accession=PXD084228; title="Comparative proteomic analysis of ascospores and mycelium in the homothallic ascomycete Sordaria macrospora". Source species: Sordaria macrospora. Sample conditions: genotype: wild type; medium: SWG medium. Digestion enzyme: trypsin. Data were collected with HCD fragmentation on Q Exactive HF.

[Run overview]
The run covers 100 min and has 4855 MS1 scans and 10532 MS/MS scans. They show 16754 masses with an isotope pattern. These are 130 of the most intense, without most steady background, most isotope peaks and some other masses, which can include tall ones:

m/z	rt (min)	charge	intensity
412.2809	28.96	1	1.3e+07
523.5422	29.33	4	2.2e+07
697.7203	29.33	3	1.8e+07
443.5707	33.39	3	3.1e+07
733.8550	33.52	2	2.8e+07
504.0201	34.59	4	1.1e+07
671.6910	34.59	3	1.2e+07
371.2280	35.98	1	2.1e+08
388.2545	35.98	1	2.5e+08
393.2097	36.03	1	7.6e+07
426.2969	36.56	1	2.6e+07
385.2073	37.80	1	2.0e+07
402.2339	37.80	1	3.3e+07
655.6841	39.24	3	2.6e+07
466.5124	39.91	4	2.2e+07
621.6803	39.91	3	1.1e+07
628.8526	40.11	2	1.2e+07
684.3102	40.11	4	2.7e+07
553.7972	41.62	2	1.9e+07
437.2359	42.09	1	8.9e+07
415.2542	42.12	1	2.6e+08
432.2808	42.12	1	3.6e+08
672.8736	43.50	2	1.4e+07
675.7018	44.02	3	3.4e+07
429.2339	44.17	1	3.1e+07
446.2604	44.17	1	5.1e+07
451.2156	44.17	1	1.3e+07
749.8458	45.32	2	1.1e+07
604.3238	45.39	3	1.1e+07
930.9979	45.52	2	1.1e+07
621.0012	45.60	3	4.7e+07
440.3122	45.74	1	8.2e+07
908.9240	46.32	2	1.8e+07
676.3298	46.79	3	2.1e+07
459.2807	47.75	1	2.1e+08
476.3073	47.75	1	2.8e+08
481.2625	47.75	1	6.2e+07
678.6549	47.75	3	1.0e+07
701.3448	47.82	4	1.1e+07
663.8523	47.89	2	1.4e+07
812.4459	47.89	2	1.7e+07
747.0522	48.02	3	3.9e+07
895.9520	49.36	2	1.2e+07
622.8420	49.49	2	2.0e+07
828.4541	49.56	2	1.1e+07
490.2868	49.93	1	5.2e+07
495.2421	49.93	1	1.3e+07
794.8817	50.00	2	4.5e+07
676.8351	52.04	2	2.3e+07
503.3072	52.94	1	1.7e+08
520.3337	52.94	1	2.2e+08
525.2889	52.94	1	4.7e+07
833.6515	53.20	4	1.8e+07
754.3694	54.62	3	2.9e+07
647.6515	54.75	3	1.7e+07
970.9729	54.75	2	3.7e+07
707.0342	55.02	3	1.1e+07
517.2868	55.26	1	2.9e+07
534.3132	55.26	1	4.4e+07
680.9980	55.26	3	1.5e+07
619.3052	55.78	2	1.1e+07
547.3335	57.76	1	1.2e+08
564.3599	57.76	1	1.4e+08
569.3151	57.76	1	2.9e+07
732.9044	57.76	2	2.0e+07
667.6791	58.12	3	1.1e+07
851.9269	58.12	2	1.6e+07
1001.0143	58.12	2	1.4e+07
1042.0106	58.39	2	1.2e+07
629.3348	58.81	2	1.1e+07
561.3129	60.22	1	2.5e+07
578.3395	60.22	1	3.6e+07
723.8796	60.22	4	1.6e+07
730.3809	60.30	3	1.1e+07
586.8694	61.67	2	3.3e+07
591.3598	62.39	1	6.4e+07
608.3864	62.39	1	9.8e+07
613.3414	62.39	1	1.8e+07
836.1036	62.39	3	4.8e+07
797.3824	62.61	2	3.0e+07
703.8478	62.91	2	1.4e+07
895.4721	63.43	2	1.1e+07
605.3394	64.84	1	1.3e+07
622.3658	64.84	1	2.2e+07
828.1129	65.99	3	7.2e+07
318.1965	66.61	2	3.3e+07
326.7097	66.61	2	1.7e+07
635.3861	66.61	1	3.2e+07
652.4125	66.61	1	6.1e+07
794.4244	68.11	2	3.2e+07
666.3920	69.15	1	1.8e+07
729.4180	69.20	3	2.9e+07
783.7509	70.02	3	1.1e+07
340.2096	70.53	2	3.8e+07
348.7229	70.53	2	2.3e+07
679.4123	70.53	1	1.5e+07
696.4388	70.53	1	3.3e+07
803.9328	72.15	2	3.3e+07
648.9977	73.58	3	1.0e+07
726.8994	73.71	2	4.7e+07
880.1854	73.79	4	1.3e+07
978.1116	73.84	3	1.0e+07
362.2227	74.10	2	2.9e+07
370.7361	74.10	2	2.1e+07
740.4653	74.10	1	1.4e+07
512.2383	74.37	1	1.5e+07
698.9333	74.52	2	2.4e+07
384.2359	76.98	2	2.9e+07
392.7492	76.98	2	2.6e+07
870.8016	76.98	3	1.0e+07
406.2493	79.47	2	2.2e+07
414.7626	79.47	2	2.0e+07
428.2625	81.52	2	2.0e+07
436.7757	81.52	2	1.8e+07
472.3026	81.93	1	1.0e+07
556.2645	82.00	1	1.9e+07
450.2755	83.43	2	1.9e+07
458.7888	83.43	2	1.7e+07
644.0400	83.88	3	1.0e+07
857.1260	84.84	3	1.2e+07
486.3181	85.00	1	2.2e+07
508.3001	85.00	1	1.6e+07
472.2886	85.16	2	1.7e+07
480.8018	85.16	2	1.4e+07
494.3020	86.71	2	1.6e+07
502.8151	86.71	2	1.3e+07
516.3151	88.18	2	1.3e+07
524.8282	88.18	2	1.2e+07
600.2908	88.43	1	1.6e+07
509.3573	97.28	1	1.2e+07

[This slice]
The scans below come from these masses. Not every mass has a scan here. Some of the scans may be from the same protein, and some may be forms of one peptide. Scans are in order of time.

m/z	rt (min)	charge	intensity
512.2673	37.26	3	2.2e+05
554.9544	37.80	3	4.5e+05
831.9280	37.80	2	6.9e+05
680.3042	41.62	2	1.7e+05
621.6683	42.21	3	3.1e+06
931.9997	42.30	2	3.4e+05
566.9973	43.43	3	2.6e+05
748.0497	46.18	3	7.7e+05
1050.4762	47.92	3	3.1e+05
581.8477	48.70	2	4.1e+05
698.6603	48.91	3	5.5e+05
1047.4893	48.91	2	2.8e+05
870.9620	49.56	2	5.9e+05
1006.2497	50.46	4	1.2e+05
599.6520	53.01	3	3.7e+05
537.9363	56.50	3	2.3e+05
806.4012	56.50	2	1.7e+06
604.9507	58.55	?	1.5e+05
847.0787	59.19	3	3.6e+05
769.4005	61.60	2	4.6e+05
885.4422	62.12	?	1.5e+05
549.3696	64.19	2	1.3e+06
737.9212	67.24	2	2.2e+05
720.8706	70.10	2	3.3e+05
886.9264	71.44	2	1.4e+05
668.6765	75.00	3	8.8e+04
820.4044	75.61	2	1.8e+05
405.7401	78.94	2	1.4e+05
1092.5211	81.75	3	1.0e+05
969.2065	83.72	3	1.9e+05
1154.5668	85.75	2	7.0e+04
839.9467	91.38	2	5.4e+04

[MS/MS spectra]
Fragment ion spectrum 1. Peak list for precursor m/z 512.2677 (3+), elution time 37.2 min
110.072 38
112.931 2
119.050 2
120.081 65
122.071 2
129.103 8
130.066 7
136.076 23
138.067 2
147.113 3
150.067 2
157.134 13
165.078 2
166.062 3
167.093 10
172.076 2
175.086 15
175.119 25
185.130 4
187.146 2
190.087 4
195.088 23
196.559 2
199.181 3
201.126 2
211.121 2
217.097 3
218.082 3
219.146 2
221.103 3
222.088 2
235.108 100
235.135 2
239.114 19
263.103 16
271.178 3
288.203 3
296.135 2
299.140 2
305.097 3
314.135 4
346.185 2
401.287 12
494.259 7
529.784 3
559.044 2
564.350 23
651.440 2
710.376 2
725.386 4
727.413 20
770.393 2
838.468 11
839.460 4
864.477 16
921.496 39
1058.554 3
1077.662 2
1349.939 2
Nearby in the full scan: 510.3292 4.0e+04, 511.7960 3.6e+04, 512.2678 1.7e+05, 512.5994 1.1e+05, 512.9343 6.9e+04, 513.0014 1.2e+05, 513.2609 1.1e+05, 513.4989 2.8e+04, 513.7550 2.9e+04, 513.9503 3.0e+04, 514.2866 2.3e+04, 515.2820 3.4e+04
Top candidate: DFLTHGHYYLIR
Confidence: 99%
Protein: Importin N-terminal domain-containing protein (SMACR_02502, A0A8S8ZG42)
Fragment ions: 110.072 is imm(H) | 120.081 is imm(F) | 136.076 is imm(Y) | 167.093 is int HG-CO | 175.119 is y1+ | 195.088 is int HG | 211.121 is int TH-CO | 221.103 is int TH-H2O | 235.108 is a2+ | 239.114 is int TH | 263.103 is b2+ | 271.178 is y2-NH3+ | 288.203 is y2+ | 296.135 is int THG | 401.287 is y3+ | 529.784 is y8++ | 564.350 is y4+ | 710.376 is y11++ | 727.413 is y5+ | 864.477 is y6+ | 921.496 is y7+ | 1058.554 is y8+

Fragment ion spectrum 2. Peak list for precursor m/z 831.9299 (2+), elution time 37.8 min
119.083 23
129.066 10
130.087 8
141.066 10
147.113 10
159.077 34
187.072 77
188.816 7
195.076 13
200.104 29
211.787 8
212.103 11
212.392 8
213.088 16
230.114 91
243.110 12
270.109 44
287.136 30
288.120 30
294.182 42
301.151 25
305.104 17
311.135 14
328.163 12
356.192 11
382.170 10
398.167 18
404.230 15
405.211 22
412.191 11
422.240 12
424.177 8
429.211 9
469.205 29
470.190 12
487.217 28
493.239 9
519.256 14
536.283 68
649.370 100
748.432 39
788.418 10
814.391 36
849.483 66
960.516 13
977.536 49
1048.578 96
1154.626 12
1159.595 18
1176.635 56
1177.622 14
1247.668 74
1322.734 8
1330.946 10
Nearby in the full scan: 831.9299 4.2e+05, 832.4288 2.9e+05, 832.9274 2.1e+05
Top candidate: GETQAQAQTVLNQFK
Confidence: 99%
Protein: Importin N-terminal domain-containing protein (SMACR_02502, A0A8S8ZG42)
Fragment ions: 130.087 is y1-NH3+ | 147.113 is y1+ | 159.077 is a2+ | 187.072 is b2+ | 200.104 is int QA | 212.103 is int TQ-H2O | 230.114 is int TQ | 243.110 is int NQ | 270.109 is b3-H2O+ | 288.120 is b3+ | 294.182 is y2+ | 301.151 is int TQA | 328.163 is int QAQ | 356.192 is int LNQ | 398.167 is b4-H2O+ | 404.230 is y3-H2O+ | 405.211 is y3-NH3+ | 422.240 is y3+ | 429.211 is int TQAQ | 469.205 is b5-H2O+ | 470.190 is b5-NH3+ | 487.217 is b5+ | 519.256 is y4-NH3+ | 536.283 is y4+ | 649.370 is y5+ | 748.432 is y6+ | 849.483 is y7+ | 960.516 is y8-NH3+ | 977.536 is y8+ | 1048.578 is y9+ | 1176.635 is y10+ | 1247.668 is y11+

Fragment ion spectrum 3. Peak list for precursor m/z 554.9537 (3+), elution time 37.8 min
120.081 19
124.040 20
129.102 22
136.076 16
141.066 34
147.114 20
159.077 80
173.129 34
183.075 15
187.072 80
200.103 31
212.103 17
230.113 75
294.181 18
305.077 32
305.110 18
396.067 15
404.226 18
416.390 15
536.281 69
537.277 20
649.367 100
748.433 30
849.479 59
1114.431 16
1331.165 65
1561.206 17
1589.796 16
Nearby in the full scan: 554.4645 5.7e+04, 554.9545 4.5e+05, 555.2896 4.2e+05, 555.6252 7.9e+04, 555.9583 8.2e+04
Same neutral mass as scan 2, at another charge and at about the same time. Shared peaks include that scan's b2+, y1+, y2+, y4+, y5+, y6+ and y7+.
Top candidate: GETQAQAQTVLNQFK
Confidence: 99%
Protein: Importin N-terminal domain-containing protein (SMACR_02502, A0A8S8ZG42)
Fragment ions: 120.081 is imm(F) | 129.102 is y1-H2O+ | 147.114 is y1+ | 159.077 is a2+ | 187.072 is b2+ | 200.103 is int QA | 212.103 is int TQ-H2O | 230.113 is int TQ | 294.181 is y2+ | 404.226 is y3-H2O+ | 536.281 is y4+ | 649.367 is y5+ | 748.433 is y6+ | 849.479 is y7+

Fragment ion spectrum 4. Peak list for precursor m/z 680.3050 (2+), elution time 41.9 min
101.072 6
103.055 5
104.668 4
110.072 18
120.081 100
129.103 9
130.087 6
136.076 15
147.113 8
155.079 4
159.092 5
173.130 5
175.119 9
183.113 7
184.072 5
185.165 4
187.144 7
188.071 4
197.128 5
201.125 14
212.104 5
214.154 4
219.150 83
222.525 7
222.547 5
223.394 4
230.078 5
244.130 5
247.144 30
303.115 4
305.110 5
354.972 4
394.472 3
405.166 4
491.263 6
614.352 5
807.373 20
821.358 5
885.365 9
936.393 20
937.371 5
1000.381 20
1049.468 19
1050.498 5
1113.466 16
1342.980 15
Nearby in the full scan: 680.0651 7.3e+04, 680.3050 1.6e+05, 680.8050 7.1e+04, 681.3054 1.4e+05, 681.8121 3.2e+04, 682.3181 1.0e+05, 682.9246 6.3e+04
Top candidate: FVIDSC[Carbamidomethyl]M[Oxidation]WASK
Confidence: 99%
Protein: Importin N-terminal domain-containing protein (SMACR_02502, A0A8S8ZG42)
Fragment ions: 120.081 is imm(F) | 129.103 is y1-H2O+ | 130.087 is y1-NH3+ | 147.113 is y1+ | 159.092 is imm(W) | 219.150 is a2+ | 247.144 is b2+ | 491.263 is y4+ | 821.358 is y7-CH4SO+ | 885.365 is y7+ | 936.393 is y8-CH4SO+ | 1000.381 is y8+ | 1049.468 is y9-CH4SO+ | 1113.466 is y9+

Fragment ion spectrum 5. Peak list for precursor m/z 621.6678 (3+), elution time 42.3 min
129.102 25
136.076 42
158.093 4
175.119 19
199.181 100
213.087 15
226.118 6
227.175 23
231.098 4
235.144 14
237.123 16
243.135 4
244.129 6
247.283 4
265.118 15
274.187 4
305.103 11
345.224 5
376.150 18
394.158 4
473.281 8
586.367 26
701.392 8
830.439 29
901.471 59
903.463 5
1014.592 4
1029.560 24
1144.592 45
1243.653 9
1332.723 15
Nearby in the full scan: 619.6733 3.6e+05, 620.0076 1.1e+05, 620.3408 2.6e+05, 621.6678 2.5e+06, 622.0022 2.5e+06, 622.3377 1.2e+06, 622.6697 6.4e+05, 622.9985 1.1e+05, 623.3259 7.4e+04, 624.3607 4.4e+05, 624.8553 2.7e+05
Top candidate: LIETYVDKAEDLQAVR
Confidence: 99%
Protein: Importin N-terminal domain-containing protein (SMACR_02502, A0A8S8ZG42)
Fragment ions: 136.076 is imm(Y) | 158.093 is y1-NH3+ | 175.119 is y1+ | 199.181 is a2+ | 213.087 is int ET-H2O | 227.175 is b2+ | 231.098 is int ET | 237.123 is int TY-CO | 243.135 is int IE | 244.129 is int DK | 265.118 is int TY | 274.187 is y2+ | 345.224 is y3+ | 376.150 is int ETY-H2O | 394.158 is int ETY | 473.281 is y4+ | 586.367 is y5+ | 701.392 is y6+ | 830.439 is y7+ | 901.471 is y8+ | 1029.560 is y9+ | 1144.592 is y10+ | 1243.653 is y11+

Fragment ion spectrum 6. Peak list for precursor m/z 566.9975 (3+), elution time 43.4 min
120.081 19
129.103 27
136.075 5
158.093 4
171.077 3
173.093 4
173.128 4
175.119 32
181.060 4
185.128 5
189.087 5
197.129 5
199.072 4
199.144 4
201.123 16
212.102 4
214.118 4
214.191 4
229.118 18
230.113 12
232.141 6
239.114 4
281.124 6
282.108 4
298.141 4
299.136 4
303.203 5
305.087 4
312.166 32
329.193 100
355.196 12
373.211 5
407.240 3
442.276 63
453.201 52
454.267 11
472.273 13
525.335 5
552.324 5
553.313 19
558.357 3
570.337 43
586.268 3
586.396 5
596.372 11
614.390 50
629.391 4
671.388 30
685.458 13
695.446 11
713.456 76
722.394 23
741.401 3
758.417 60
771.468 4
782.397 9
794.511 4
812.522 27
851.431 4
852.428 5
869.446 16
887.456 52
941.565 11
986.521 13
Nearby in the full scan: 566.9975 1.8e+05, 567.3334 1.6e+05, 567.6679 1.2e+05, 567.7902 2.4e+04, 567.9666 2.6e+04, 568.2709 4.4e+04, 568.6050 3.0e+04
Top candidate: KISITAVVESTQLPGR
Confidence: 99%
Protein: NADPH--cytochrome P450 reductase (cprA, A0A8S9A135)
Fragment ions: 158.093 is y1-NH3+ | 171.077 is int ST-H2O | 173.093 is int TA | 173.128 is int IS-CO | 175.119 is y1+ | 189.087 is int ST | 199.144 is int VV | 201.123 is int IS | 212.102 is int TQ-H2O | 214.191 is a2+ | 229.118 is int VE | 230.113 is int TQ | 232.141 is y2+ | 312.166 is y3-NH3+ | 329.193 is y3+ | 373.211 is int SITA | 442.276 is y4+ | 525.335 is b5-H2O+ | 553.313 is y5-NH3+ | 570.337 is y5+ | 586.396 is a6+ | 596.372 is b6-H2O+ | 614.390 is b6+ | 671.388 is y6+ | 685.458 is a7+ | 695.446 is b7-H2O+ | 713.456 is b7+ | 741.401 is y7-NH3+ | 758.417 is y7+ | 794.511 is b8-H2O+ | 812.522 is b8+ | 869.446 is y8-H2O+ | 887.456 is y8+ | 941.565 is b9+ | 986.521 is y9+

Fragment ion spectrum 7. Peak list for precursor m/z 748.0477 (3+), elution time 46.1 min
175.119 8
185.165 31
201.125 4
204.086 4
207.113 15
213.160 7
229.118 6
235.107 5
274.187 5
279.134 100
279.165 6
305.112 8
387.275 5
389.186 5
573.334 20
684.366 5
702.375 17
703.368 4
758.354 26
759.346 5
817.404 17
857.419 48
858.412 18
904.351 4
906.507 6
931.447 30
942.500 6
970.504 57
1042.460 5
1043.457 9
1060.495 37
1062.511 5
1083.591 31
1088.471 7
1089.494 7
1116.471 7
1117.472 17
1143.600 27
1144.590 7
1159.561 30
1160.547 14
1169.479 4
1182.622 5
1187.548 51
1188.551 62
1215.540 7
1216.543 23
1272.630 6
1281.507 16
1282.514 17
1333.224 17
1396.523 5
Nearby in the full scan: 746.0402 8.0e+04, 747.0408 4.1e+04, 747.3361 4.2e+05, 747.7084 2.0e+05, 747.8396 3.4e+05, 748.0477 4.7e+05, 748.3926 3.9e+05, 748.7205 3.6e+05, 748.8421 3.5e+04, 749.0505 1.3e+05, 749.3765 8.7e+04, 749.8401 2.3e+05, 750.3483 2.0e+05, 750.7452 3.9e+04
Top candidate: M[Oxidation]VRPEEVLIVENDEGEIVR
Confidence: 90%
Protein: Importin N-terminal domain-containing protein (SMACR_02502, A0A8S8ZG42)
Fragment ions: 175.119 is y1+ | 185.165 is int VL-CO | 201.125 is int EV-CO | 213.160 is int VL | 229.118 is int EV | 274.187 is y2+ | 387.275 is y3+ | 573.334 is y5+ | 684.366 is y6-H2O+ | 702.375 is y6+ | 758.354 is b6+ | 817.404 is y7+ | 857.419 is b7+ | 906.507 is b8-CH4SO+ | 931.447 is y8+ | 970.504 is b8+ | 1043.457 is y9-NH3+ | 1060.495 is y9+ | 1083.591 is b9+ | 1159.561 is y10+ | 1272.630 is y11+

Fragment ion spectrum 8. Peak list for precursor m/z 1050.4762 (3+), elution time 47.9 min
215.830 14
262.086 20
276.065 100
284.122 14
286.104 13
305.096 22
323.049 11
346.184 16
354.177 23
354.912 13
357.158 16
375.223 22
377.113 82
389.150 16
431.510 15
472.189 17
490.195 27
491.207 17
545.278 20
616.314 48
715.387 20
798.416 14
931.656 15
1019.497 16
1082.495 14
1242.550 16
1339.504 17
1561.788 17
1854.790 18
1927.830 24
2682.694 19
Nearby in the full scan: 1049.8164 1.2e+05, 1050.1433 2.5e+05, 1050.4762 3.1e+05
Top candidate: ITC[Carbamidomethyl]DLTPQQVHTFYEAC[Carbamidomethyl]GYM[Oxidation]VAAQGNR picked at isotope +3
Confidence: 55%
Next best: ITC[Carbamidomethyl]DLTPQQ[Deamidated]VHTFYEAC[Carbamidomethyl]GYM[Oxidation]VAAQGNR picked at isotope +2 [15%]; ITC[Carbamidomethyl]DLTPQ[Deamidated]QVHTFYEAC[Carbamidomethyl]GYM[Oxidation]VAAQGNR picked at isotope +2 [15%]
A deamidated peptide is hard to tell from a heavier isotope of the unmodified one.
Protein: Importin N-terminal domain-containing protein (SMACR_02502, A0A8S8ZG42)
Fragment ions (top candidate): 346.184 is y3+ | 354.177 is int PQQ | 357.158 is b3-H2O+ | 377.113 is int TC[Carbamidomethyl]D | 389.150 is int C[Carbamidomethyl]DL | 472.189 is b4-H2O+ | 490.195 is b4+ | 545.278 is y5+ | 616.314 is y6+ | 715.387 is y7+ | 798.416 is y8-CH4SO+ | 1082.495 is y10+ | 1242.550 is y11+

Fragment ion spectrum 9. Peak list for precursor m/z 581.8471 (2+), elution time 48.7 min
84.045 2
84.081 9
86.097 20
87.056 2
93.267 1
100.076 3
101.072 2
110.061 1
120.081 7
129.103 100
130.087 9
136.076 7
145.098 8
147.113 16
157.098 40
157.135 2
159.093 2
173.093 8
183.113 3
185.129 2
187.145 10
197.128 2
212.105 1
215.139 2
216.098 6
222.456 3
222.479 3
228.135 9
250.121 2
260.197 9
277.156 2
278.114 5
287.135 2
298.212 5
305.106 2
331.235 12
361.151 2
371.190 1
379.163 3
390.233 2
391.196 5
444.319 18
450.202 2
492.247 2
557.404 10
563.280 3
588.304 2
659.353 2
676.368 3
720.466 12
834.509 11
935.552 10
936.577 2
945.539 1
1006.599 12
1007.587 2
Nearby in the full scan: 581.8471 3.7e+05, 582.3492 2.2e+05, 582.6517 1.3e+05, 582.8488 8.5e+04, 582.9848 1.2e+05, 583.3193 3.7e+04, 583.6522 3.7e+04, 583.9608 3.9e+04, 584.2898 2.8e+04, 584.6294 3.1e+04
Top candidate: GVATNYLLALK
Confidence: 99%
Protein: NADPH--cytochrome P450 reductase (cprA, A0A8S9A135)
Fragment ions: 84.081 is imm(K-NH3) | 86.097 is imm(L/I) | 87.056 is imm(N) | 129.103 is a2+ | 130.087 is y1-NH3+ | 136.076 is imm(Y) | 145.098 is int AT-CO | 147.113 is y1+ | 157.098 is b2+ | 157.135 is int LA-CO | 173.093 is int AT | 185.129 is int LA | 216.098 is int TN | 228.135 is b3+ | 250.121 is int NY-CO | 260.197 is y2+ | 277.156 is int YL | 278.114 is int NY | 287.135 is int ATN | 298.212 is int LLA | 331.235 is y3+ | 361.151 is int TNY-H2O | 379.163 is int TNY | 391.196 is int NYL | 444.319 is y4+ | 450.202 is int ATNY | 492.247 is int TNYL | 557.404 is y5+ | 720.466 is y6+ | 834.509 is y7+ | 935.552 is y8+ | 1006.599 is y9+

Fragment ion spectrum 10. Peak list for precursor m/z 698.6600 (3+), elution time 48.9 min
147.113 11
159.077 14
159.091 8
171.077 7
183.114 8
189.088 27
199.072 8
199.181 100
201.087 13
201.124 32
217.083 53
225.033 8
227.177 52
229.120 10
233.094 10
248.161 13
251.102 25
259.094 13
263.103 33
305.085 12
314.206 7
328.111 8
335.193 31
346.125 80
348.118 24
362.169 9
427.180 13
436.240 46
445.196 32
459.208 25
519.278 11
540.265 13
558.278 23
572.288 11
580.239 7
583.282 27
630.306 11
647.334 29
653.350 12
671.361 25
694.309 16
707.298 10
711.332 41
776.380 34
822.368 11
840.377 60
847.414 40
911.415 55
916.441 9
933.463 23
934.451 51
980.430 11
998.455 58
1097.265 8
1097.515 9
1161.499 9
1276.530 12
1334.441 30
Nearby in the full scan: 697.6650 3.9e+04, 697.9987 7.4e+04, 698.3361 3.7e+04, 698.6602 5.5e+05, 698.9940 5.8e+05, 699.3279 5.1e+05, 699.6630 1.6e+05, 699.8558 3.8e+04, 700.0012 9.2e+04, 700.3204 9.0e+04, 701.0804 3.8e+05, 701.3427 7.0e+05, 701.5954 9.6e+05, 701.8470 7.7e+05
Top candidate: LLSEEVFDYSAEQM[Oxidation]TSTK
Confidence: 99%
Protein: Importin N-terminal domain-containing protein (SMACR_02502, A0A8S8ZG42)
Fragment ions: 147.113 is y1+ | 159.077 is int SA | 171.077 is int TS-H2O | 183.114 is int LS-H2O | 189.088 is int TS | 199.072 is int SE-H2O | 199.181 is a2+ | 201.087 is int AE | 201.124 is int LS | 217.083 is int SE | 227.177 is b2+ | 229.120 is int EV | 233.094 is int YS-H2O | 248.161 is y2+ | 251.102 is int YS | 259.094 is int EE | 263.103 is int FD | 314.206 is b3+ | 328.111 is int SEE-H2O | 335.193 is y3+ | 346.125 is int SEE | 362.169 is int VFD | 436.240 is y4+ | 445.196 is int SEEV | 459.208 is int LSEE | 519.278 is y5-CH4SO+ | 572.288 is b5+ | 583.282 is y5+ | 647.334 is y6-CH4SO+ | 653.350 is b6-H2O+ | 671.361 is b6+ | 694.309 is y6-NH3+ | 711.332 is y6+ | 776.380 is y7-CH4SO+ | 822.368 is y7-H2O+ | 840.377 is y7+ | 847.414 is y8-CH4SO+ | 911.415 is y8+ | 933.463 is b8+ | 934.451 is y9-CH4SO+ | 980.430 is y9-H2O+ | 998.455 is y9+ | 1097.515 is y10-CH4SO+ | 1161.499 is y10+ | 1276.530 is y11+

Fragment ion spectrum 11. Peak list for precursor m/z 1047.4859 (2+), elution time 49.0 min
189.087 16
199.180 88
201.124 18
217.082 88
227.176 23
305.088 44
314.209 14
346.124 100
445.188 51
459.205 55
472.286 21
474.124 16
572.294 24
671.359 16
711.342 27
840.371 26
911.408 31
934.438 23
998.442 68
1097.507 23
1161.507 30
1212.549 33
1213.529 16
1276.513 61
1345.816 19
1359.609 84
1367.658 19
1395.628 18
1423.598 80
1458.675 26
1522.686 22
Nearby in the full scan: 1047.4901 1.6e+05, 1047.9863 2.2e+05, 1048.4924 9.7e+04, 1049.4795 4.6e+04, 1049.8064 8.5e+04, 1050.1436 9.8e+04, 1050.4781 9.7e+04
The same neutral mass as scan 10, at another charge and at about the same time. Recurring here: scan 10's b5+, b6+, y6+, y7+, y8+, y9+, y10+ and y11+.
Top candidate: LLSEEVFDYSAEQM[Oxidation]TSTK
Confidence: 99%
Protein: Importin N-terminal domain-containing protein (SMACR_02502, A0A8S8ZG42)
Fragment ions: 189.087 is int TS | 199.180 is a2+ | 201.124 is int LS | 217.082 is int SE | 227.176 is b2+ | 314.209 is b3+ | 346.124 is int SEE | 445.188 is int SEEV | 459.205 is int LSEE | 572.294 is b5+ | 671.359 is b6+ | 711.342 is y6+ | 840.371 is y7+ | 911.408 is y8+ | 998.442 is y9+ | 1097.507 is y10-CH4SO+ | 1161.507 is y10+ | 1276.513 is y11+ | 1359.609 is y12-CH4SO+ | 1423.598 is y12+ | 1458.675 is y13-CH4SO+ | 1522.686 is y13+

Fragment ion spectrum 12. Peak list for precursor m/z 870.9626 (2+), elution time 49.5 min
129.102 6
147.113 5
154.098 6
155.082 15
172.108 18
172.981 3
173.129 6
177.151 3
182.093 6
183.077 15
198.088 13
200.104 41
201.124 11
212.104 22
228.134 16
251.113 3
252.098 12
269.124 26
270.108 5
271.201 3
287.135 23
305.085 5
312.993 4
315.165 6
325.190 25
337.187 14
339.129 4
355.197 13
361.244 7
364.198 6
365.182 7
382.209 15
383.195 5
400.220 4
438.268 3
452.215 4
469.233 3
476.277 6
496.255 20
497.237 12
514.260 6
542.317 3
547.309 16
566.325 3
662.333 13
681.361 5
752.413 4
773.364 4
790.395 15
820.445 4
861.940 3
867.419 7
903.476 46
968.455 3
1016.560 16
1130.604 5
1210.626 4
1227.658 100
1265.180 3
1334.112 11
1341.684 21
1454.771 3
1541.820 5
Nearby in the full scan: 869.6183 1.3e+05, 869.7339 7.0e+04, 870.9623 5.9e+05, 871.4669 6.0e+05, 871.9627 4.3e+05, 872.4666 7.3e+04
Top candidate: QASLNPNILQDADTIK
Confidence: 99%
Protein: Importin N-terminal domain-containing protein (SMACR_02502, A0A8S8ZG42)
Fragment ions: 129.102 is y1-H2O+ | 147.113 is y1+ | 172.108 is a2+ | 173.129 is int SL-CO | 182.093 is b2-H2O+ | 183.077 is b2-NH3+ | 200.104 is b2+ | 201.124 is int SL | 212.104 is int NP | 228.134 is int LN | 269.124 is b3-H2O+ | 270.108 is b3-NH3+ | 287.135 is b3+ | 315.165 is int SLN | 325.190 is int LNP | 361.244 is y3+ | 382.209 is b4-H2O+ | 383.195 is b4-NH3+ | 400.220 is b4+ | 438.268 is int PNIL | 476.277 is y4+ | 496.255 is b5-H2O+ | 497.237 is b5-NH3+ | 514.260 is b5+ | 547.309 is y5+ | 662.333 is y6+ | 681.361 is int PNILQD | 773.364 is y7-NH3+ | 790.395 is y7+ | 903.476 is y8+ | 1016.560 is y9+ | 1130.604 is y10+ | 1210.626 is y11-NH3+ | 1227.658 is y11+ | 1454.771 is y13+ | 1541.820 is y14+

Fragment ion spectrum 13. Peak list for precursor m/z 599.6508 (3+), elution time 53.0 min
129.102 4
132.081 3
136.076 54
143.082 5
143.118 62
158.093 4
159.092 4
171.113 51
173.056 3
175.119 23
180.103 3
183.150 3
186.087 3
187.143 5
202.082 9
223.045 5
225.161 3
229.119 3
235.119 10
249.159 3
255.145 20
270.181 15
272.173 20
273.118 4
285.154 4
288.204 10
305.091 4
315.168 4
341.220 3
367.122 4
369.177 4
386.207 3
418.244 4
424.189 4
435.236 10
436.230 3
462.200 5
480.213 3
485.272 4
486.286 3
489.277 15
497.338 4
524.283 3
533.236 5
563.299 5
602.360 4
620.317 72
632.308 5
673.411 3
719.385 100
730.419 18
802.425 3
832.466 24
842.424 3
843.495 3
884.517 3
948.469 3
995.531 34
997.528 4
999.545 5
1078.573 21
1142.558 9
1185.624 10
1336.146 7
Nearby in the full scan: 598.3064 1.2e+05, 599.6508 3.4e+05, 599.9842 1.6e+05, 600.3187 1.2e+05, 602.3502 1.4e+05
Top candidate: AVVASNIM[Oxidation]YIVGQYPR
Confidence: 99%
Protein: Importin N-terminal domain-containing protein (SMACR_02502, A0A8S8ZG42)
Fragment ions: 136.076 is imm(Y) | 143.118 is a2+ | 158.093 is y1-NH3+ | 171.113 is b2+ | 175.119 is y1+ | 186.087 is int GQ | 202.082 is int SN | 255.145 is y2-NH3+ | 270.181 is b3+ | 272.173 is y2+ | 273.118 is int ASN | 285.154 is int VGQ | 315.168 is int SNI | 341.220 is b4+ | 386.207 is int ASNI | 424.189 is int IM[Oxidation]Y | 435.236 is y3+ | 462.200 is int SNIM[Oxidation] | 524.283 is b6-H2O+ | 563.299 is y4+ | 620.317 is y5+ | 719.385 is y6+ | 802.425 is b8+ | 832.466 is y7+ | 995.531 is y8+ | 1078.573 is b10+ | 1142.558 is y9+

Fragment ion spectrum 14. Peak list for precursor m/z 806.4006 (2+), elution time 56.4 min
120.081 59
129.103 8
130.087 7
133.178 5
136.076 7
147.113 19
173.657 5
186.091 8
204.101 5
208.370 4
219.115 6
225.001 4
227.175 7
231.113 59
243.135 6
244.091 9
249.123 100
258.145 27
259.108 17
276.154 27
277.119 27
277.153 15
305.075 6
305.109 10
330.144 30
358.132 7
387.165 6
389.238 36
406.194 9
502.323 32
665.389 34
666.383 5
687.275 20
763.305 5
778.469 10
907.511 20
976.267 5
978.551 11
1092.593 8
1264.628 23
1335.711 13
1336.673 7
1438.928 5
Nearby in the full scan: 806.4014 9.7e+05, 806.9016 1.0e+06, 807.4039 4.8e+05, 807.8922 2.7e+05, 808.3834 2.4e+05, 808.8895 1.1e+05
Top candidate: EFAGDNAELYLLEK
Confidence: 99%
Protein: Importin N-terminal domain-containing protein (SMACR_02502, A0A8S8ZG42)
Fragment ions: 120.081 is imm(F) | 129.103 is y1-H2O+ | 130.087 is y1-NH3+ | 136.076 is imm(Y) | 147.113 is y1+ | 219.115 is int FA | 227.175 is int LL | 243.135 is int EL | 244.091 is int AGD | 249.123 is a2+ | 258.145 is y2-H2O+ | 259.108 is b2-H2O+ | 276.154 is y2+ | 277.119 is b2+ | 277.153 is int LY | 330.144 is b3-H2O+ | 387.165 is b4-H2O+ | 389.238 is y3+ | 406.194 is int ELY | 502.323 is y4+ | 665.389 is y5+ | 687.275 is b7-H2O+ | 778.469 is y6+ | 907.511 is y7+ | 978.551 is y8+ | 1092.593 is y9+ | 1264.628 is y11+

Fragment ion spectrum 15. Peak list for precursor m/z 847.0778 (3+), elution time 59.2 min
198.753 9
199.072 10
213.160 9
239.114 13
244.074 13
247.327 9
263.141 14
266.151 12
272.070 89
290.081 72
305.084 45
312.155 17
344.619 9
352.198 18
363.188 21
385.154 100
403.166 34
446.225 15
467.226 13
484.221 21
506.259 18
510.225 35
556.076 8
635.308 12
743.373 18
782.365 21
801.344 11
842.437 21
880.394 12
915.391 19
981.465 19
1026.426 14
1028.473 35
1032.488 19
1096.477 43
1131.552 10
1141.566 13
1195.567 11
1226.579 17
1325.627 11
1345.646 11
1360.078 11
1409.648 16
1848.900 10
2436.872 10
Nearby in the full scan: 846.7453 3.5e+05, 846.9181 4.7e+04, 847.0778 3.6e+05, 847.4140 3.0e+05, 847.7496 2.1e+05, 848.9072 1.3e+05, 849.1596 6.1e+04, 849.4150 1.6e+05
Top candidate: EC[Carbamidomethyl]LVYLTHLDVVDTEQIM[Oxidation]TDK picked at isotope +1
Confidence: 99%
Protein: Importin N-terminal domain-containing protein (SMACR_02502, A0A8S8ZG42)
Fragment ions: 213.160 is int LV | 239.114 is int TH | 263.141 is int VY | 272.070 is b2-H2O+ | 290.081 is b2+ | 312.155 is y5++ | 352.198 is int LTH | 363.188 is y3+ | 385.154 is b3-H2O+ | 403.166 is b3+ | 446.225 is y4-CH4SO+ | 467.226 is int THLD | 484.221 is b4-H2O+ | 510.225 is y4+ | 880.394 is y7+ | 981.465 is y8+ | 1032.488 is y9-CH4SO+ | 1096.477 is y9+ | 1131.552 is y10-CH4SO+ | 1195.567 is y10+ | 1226.579 is b10-H2O+ | 1345.646 is y12-CH4SO+ | 1409.648 is y12+

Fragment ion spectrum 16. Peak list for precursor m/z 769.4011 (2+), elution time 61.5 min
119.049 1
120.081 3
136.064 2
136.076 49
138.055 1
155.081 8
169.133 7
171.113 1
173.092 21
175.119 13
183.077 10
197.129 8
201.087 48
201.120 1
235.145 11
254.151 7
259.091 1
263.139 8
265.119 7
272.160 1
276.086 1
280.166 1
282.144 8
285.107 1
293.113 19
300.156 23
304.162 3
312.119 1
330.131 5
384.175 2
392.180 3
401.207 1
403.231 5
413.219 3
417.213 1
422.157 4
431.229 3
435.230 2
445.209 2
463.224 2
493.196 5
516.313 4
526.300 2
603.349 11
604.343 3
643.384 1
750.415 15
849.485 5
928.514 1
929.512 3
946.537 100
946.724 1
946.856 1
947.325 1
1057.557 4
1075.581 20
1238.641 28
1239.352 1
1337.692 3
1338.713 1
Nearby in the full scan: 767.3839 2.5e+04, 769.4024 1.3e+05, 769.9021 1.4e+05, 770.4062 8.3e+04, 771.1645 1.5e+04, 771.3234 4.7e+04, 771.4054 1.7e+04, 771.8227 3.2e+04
Top candidate: EAVYEPVFSIVER
Confidence: 99%
Protein: NADPH--cytochrome P450 reductase (cprA, A0A8S9A135)
Fragment ions: 120.081 is imm(F) | 136.076 is imm(Y) | 169.133 is int PV-CO | 171.113 is int AV | 173.092 is a2+ | 175.119 is y1+ | 183.077 is b2-H2O+ | 197.129 is int PV | 201.087 is b2+ | 235.145 is int VY-CO | 263.139 is int VY | 265.119 is int YE-CO | 272.160 is a3+ | 282.144 is b3-H2O+ | 293.113 is int YE | 300.156 is b3+ | 304.162 is y2+ | 392.180 is int VYE | 403.231 is y3+ | 431.229 is int PVFS | 445.209 is b4-H2O+ | 463.224 is b4+ | 516.313 is y4+ | 603.349 is y5+ | 643.384 is int PVFSIV | 750.415 is y6+ | 849.485 is y7+ | 929.512 is y8-NH3+ | 946.537 is y8+ | 1075.581 is y9+ | 1238.641 is y10+

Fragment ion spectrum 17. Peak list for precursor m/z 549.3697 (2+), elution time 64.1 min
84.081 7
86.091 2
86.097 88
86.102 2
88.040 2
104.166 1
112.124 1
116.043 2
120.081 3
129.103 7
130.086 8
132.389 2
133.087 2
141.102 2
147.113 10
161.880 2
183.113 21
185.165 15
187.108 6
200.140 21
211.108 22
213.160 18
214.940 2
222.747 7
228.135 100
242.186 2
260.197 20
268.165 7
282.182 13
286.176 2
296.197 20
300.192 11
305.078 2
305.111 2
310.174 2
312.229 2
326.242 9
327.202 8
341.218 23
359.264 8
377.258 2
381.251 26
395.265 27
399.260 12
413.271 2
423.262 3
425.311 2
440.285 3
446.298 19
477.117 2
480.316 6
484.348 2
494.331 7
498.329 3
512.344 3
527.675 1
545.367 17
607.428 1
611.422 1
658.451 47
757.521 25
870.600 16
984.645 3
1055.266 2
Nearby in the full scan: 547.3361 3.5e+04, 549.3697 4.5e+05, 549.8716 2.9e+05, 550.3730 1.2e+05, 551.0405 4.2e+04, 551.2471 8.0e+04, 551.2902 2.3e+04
Top candidate: LNLVLVSVLK
Confidence: 99%
Protein: Importin N-terminal domain-containing protein (SMACR_02502, A0A8S8ZG42)
Fragment ions: 84.081 is imm(K-NH3) | 86.097 is imm(L/I) | 129.103 is y1-H2O+ | 130.086 is y1-NH3+ | 147.113 is y1+ | 185.165 is int LV-CO | 187.108 is int VS | 200.140 is a2+ | 211.108 is b2-NH3+ | 213.160 is int LV | 228.135 is b2+ | 242.186 is y2-H2O+ | 260.197 is y2+ | 268.165 is int VSV-H2O | 282.182 is int LVS-H2O | 286.176 is int VSV | 300.192 is int LVS | 312.229 is int VLV | 326.242 is int LVL | 327.202 is int NLV | 341.218 is b3+ | 359.264 is y3+ | 399.260 is int VLVS | 423.262 is b4-NH3+ | 425.311 is int LVLV | 440.285 is b4+ | 446.298 is y4+ | 545.367 is y5+ | 658.451 is y6+ | 757.521 is y7+ | 870.600 is y8+ | 984.645 is y9+

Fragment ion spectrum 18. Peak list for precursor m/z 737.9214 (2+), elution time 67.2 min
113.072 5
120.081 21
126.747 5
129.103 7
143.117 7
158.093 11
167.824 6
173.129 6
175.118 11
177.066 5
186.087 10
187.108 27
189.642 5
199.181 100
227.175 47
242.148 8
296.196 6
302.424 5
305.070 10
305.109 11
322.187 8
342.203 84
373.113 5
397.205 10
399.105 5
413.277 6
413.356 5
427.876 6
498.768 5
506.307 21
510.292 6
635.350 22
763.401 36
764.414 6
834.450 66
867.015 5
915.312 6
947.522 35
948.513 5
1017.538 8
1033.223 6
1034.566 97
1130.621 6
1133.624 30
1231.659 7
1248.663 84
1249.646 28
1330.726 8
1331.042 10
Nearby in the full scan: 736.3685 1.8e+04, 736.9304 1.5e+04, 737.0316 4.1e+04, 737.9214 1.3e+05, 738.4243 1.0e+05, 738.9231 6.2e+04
Top candidate: LIDVSLAQEAIFR
Confidence: 99%
Protein: Tr-type G domain-containing protein (SMACR_05788, A0A8S8ZHF0)
Fragment ions: 120.081 is imm(F) | 158.093 is y1-NH3+ | 175.118 is y1+ | 187.108 is int VS | 199.181 is a2+ | 227.175 is b2+ | 322.187 is y2+ | 342.203 is b3+ | 506.307 is y4+ | 510.292 is b5-H2O+ | 635.350 is y5+ | 763.401 is y6+ | 834.450 is y7+ | 947.522 is y8+ | 1017.538 is y9-NH3+ | 1034.566 is y9+ | 1133.624 is y10+ | 1248.663 is y11+

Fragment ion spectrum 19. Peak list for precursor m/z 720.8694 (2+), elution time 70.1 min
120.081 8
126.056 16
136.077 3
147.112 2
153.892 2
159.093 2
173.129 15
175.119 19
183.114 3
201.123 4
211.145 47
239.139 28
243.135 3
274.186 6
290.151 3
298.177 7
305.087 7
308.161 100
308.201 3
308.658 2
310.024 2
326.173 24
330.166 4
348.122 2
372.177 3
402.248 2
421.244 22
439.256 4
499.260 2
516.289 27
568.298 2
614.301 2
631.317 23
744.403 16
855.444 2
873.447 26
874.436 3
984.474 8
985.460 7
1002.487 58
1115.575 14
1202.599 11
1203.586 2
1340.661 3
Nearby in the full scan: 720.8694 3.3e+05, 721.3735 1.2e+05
Top candidate: [Formyl]-PLSIEELDNQVR
Confidence: 85%
Protein: Importin N-terminal domain-containing protein (SMACR_02502, A0A8S8ZG42)
Fragment ions: 126.056 is b1+ | 173.129 is int LS-CO | 175.119 is y1+ | 183.114 is int LS-H2O | 201.123 is int LS | 211.145 is a2+ | 239.139 is b2+ | 243.135 is int IE | 274.186 is y2+ | 298.177 is a3+ | 308.161 is b3-H2O+ | 326.173 is b3+ | 330.166 is int SIE | 372.177 is int IEE | 402.248 is y3+ | 421.244 is b4-H2O+ | 439.256 is b4+ | 499.260 is y4-NH3+ | 516.289 is y4+ | 568.298 is b5+ | 631.317 is y5+ | 744.403 is y6+ | 855.444 is y7-H2O+ | 873.447 is y7+ | 984.474 is y8-H2O+ | 985.460 is y8-NH3+ | 1002.487 is y8+ | 1115.575 is y9+ | 1202.599 is y10+

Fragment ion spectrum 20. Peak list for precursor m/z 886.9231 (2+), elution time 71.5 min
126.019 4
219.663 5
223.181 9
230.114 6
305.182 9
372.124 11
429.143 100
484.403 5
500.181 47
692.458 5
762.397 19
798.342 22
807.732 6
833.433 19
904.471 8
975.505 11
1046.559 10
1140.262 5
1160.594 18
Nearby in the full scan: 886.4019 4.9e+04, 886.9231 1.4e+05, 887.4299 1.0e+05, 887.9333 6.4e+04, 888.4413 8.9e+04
Top candidate: C[Pyro-carbamidomethyl]DLGALNAAAASELQTGK
Confidence: 70%
Protein: Signal recognition particle subunit SRP72 (SMACR_07024, A0A8S9A1F2), if the peptide is right
Fragment ions: 230.114 is int QT | 305.182 is y3+ | 372.124 is b3+ | 429.143 is b4+ | 500.181 is b5+ | 762.397 is y7+ | 798.342 is b8+ | 833.433 is y8+ | 904.471 is y9+ | 975.505 is y10+ | 1046.559 is y11+ | 1160.594 is y12+

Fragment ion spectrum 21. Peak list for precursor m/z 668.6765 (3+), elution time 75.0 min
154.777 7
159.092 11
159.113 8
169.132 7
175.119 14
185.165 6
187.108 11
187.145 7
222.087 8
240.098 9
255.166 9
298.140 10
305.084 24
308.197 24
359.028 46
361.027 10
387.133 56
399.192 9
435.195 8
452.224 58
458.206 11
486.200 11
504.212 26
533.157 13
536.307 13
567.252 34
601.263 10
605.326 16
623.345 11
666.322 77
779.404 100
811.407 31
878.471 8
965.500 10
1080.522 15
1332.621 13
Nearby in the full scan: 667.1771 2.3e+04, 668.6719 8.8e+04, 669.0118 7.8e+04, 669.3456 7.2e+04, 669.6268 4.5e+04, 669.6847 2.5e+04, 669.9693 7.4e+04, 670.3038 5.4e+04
Top candidate: EQM[Oxidation]VPPLLDSVLVDYNR
Confidence: 99%
Protein: Importin N-terminal domain-containing protein (SMACR_02502, A0A8S8ZG42)
Fragment ions: 159.113 is int SV-CO | 175.119 is y1+ | 187.108 is int SV | 240.098 is b2-H2O+ | 308.197 is int PPL | 387.133 is b3-H2O+ | 435.195 is y3-NH3+ | 452.224 is y3+ | 486.200 is b4-H2O+ | 504.212 is b4+ | 536.307 is int PPLLD | 567.252 is y4+ | 601.263 is b5+ | 666.322 is y5+ | 779.404 is y6+ | 811.407 is b7+ | 878.471 is y7+ | 965.500 is y8+ | 1080.522 is y9+

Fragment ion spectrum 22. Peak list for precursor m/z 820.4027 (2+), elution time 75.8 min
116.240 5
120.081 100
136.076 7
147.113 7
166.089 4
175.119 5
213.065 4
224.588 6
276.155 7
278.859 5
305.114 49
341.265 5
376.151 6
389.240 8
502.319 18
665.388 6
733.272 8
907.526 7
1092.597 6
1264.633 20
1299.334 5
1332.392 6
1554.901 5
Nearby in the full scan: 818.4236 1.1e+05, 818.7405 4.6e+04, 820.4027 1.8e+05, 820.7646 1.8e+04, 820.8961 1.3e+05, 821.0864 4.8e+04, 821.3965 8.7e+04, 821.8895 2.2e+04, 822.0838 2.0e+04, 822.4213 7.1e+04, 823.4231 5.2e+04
Compared with scan 14, this peptide measures about 28.00 Da heavier. Shared peaks include that scan's y1+, y2+, y3+, y4+, y5+, y9+ and y11+.
Top candidate: [Formyl]-EFAGDNAELYLLEK
Confidence: 90%
Protein: Importin N-terminal domain-containing protein (SMACR_02502, A0A8S8ZG42)
Fragment ions: 120.081 is imm(F) | 136.076 is imm(Y) | 147.113 is y1+ | 276.155 is y2+ | 305.114 is b2+ | 376.151 is b3+ | 389.240 is y3+ | 502.319 is y4+ | 665.388 is y5+ | 1092.597 is y9+ | 1264.633 is y11+

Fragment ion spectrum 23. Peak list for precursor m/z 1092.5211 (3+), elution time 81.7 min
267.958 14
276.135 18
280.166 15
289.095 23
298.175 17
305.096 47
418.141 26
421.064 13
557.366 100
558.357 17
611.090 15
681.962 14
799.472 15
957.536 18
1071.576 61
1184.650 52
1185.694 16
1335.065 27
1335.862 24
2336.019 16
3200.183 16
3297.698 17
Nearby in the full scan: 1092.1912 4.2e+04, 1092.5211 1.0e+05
Top candidate: TTM[Oxidation]C[Carbamidomethyl]AEFSQIFQLC[Carbamidomethyl]QEVLNSANQPSLIK picked at isotope +2
Confidence: 15%
Next best: TTM[Oxidation]C[Carbamidomethyl]AEFSQIFQ[Deamidated]LC[Carbamidomethyl]QEVLNSANQPSLIK picked at isotope +1 [15%]; TTM[Oxidation]C[Carbamidomethyl]AEFSQ[Deamidated]IFQLC[Carbamidomethyl]QEVLNSANQPSLIK picked at isotope +1 [15%]; TTM[Oxidation]C[Carbamidomethyl]AEFSQIFQLC[Carbamidomethyl]Q[Deamidated]EVLNSANQPSLIK picked at isotope +1 [15%]
A deamidated peptide is hard to tell from a heavier isotope of the unmodified one.
Protein: Importin N-terminal domain-containing protein (SMACR_02502, A0A8S8ZG42), if the peptide is right
Fragment ions (top candidate): 276.135 is int FQ | 280.166 is int PSL-H2O | 289.095 is int C[Carbamidomethyl]Q | 298.175 is int PSL | 418.141 is int C[Carbamidomethyl]QE | 557.366 is y5+ | 799.472 is y7+ | 957.536 is y9+ | 1071.576 is y10+ | 1184.650 is y11+

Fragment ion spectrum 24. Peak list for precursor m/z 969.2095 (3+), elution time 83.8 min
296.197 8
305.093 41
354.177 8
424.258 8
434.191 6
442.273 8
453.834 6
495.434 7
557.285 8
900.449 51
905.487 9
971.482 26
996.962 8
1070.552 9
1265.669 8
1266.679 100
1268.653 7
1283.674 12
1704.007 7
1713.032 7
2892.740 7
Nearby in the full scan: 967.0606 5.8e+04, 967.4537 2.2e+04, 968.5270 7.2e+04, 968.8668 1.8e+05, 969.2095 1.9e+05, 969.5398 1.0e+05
Top candidate: LTAGVDVSALLDAGVAALPVVAPQQSQQGK picked at isotope +2
Confidence: 60%
Protein: Signal recognition particle subunit SRP72 (SMACR_07024, A0A8S9A1F2), if the peptide is right
Fragment ions: 296.197 is int PVV | 354.177 is int PQQ | 424.258 is b5-H2O+ | 557.285 is b6+ | 900.449 is y8+ | 971.482 is y9+ | 1070.552 is y10+ | 1265.669 is b14-H2O+ | 1266.679 is y12+ | 1283.674 is b14+

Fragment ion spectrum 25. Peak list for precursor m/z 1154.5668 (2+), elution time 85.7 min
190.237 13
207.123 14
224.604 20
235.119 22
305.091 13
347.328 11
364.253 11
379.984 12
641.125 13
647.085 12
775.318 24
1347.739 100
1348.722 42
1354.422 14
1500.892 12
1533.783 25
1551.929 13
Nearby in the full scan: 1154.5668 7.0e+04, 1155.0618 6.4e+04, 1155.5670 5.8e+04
Top candidate: [Gln->pyro-Glu]-QEWPHNWPTFINEIISASR
Confidence: 60%
Protein: Importin N-terminal domain-containing protein (SMACR_02502, A0A8S8ZG42), if the peptide is right
Fragment ions: 775.318 is b6+ | 1347.739 is y12+ | 1533.783 is y13+

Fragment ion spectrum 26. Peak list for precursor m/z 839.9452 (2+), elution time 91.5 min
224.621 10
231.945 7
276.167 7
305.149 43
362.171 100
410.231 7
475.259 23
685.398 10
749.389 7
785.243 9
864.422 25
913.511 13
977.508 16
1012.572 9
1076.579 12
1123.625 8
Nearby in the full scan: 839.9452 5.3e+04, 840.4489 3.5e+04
Top candidate: [Formyl]-YLGLQVLDNVIM[Oxidation]TR
Confidence: 90%
Protein: Importin N-terminal domain-containing protein (SMACR_02502, A0A8S8ZG42)
Fragment ions: 276.167 is y2+ | 305.149 is b2+ | 362.171 is b3+ | 475.259 is b4+ | 685.398 is y6-CH4SO+ | 749.389 is y6+ | 864.422 is y7+ | 913.511 is y8-CH4SO+ | 977.508 is y8+ | 1012.572 is y9-CH4SO+ | 1076.579 is y9+

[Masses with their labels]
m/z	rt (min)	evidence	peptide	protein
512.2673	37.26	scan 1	DFLTHGHYYLIR	Importin N-terminal domain-containing protein (A0A8S8ZG42)
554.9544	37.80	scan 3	GETQAQAQTVLNQFK	Importin N-terminal domain-containing protein (A0A8S8ZG42)
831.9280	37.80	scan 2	GETQAQAQTVLNQFK	Importin N-terminal domain-containing protein (A0A8S8ZG42)
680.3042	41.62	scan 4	FVIDSC[Carbamidomethyl]M[Oxidation]WASK	Importin N-terminal domain-containing protein (A0A8S8ZG42)
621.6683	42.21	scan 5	LIETYVDKAEDLQAVR	Importin N-terminal domain-containing protein (A0A8S8ZG42)
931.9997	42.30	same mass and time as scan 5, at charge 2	LIETYVDKAEDLQAVR	Importin N-terminal domain-containing protein (A0A8S8ZG42)
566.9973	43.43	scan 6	KISITAVVESTQLPGR	cprA
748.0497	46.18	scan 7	M[Oxidation]VRPEEVLIVENDEGEIVR	Importin N-terminal domain-containing protein (A0A8S8ZG42)
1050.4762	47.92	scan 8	ITC[Carbamidomethyl]DLTPQQVHTFYEAC[Carbamidomethyl]GYM[Oxidation]VAAQGNR picked at isotope +3 (uncertain)	Importin N-terminal domain-containing protein (A0A8S8ZG42)
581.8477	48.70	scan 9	GVATNYLLALK	cprA
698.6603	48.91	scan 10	LLSEEVFDYSAEQM[Oxidation]TSTK	Importin N-terminal domain-containing protein (A0A8S8ZG42)
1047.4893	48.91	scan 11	LLSEEVFDYSAEQM[Oxidation]TSTK	Importin N-terminal domain-containing protein (A0A8S8ZG42)
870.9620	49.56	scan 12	QASLNPNILQDADTIK	Importin N-terminal domain-containing protein (A0A8S8ZG42)
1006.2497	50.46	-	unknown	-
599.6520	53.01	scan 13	AVVASNIM[Oxidation]YIVGQYPR	Importin N-terminal domain-containing protein (A0A8S8ZG42)
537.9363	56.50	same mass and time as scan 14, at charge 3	EFAGDNAELYLLEK	Importin N-terminal domain-containing protein (A0A8S8ZG42)
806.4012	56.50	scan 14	EFAGDNAELYLLEK	Importin N-terminal domain-containing protein (A0A8S8ZG42)
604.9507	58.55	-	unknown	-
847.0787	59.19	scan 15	EC[Carbamidomethyl]LVYLTHLDVVDTEQIM[Oxidation]TDK picked at isotope +1	Importin N-terminal domain-containing protein (A0A8S8ZG42)
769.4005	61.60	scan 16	EAVYEPVFSIVER	cprA
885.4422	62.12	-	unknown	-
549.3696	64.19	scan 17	LNLVLVSVLK	Importin N-terminal domain-containing protein (A0A8S8ZG42)
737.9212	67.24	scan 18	LIDVSLAQEAIFR	Tr-type G domain-containing protein (A0A8S8ZHF0)
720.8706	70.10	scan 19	[Formyl]-PLSIEELDNQVR	Importin N-terminal domain-containing protein (A0A8S8ZG42)
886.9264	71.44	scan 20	C[Pyro-carbamidomethyl]DLGALNAAAASELQTGK (uncertain)	Signal recognition particle subunit SRP72 (A0A8S9A1F2), if the peptide is right
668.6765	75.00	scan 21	EQM[Oxidation]VPPLLDSVLVDYNR	Importin N-terminal domain-containing protein (A0A8S8ZG42)
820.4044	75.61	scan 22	[Formyl]-EFAGDNAELYLLEK	Importin N-terminal domain-containing protein (A0A8S8ZG42)
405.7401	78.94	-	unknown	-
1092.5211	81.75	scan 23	TTM[Oxidation]C[Carbamidomethyl]AEFSQIFQLC[Carbamidomethyl]QEVLNSANQPSLIK picked at isotope +2 (only a guess)	Importin N-terminal domain-containing protein (A0A8S8ZG42), if the peptide is right
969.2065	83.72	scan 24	LTAGVDVSALLDAGVAALPVVAPQQSQQGK picked at isotope +2 (uncertain)	Signal recognition particle subunit SRP72 (A0A8S9A1F2), if the peptide is right
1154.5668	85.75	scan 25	[Gln->pyro-Glu]-QEWPHNWPTFINEIISASR (uncertain)	Importin N-terminal domain-containing protein (A0A8S8ZG42), if the peptide is right
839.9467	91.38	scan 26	[Formyl]-YLGLQVLDNVIM[Oxidation]TR	Importin N-terminal domain-containing protein (A0A8S8ZG42)

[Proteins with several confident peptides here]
- Scans 1, 2, 3, 4, 5, 7, 8, 10, 11, 12, 13, 14, 15, 17, 19, 21, 22 and 26: 15 peptides of Importin N-terminal domain-containing protein (SMACR_02502, A0A8S8ZG42). These scans cover residues 2-13, 20-34, 57-70, 110-119, 153-170, 331-342, 422-440, 457-477, 536-551, 619-645, 669-684, 756-788, 871-881 and 1033-1046 of its 1078 residues. Scans 23 and 25 may belong here too.
- Scans 6, 9 and 16: 3 peptides of NADPH--cytochrome P450 reductase (cprA, A0A8S9A135). These scans cover residues 230-242, 462-477 and 483-493 of its 692 residues.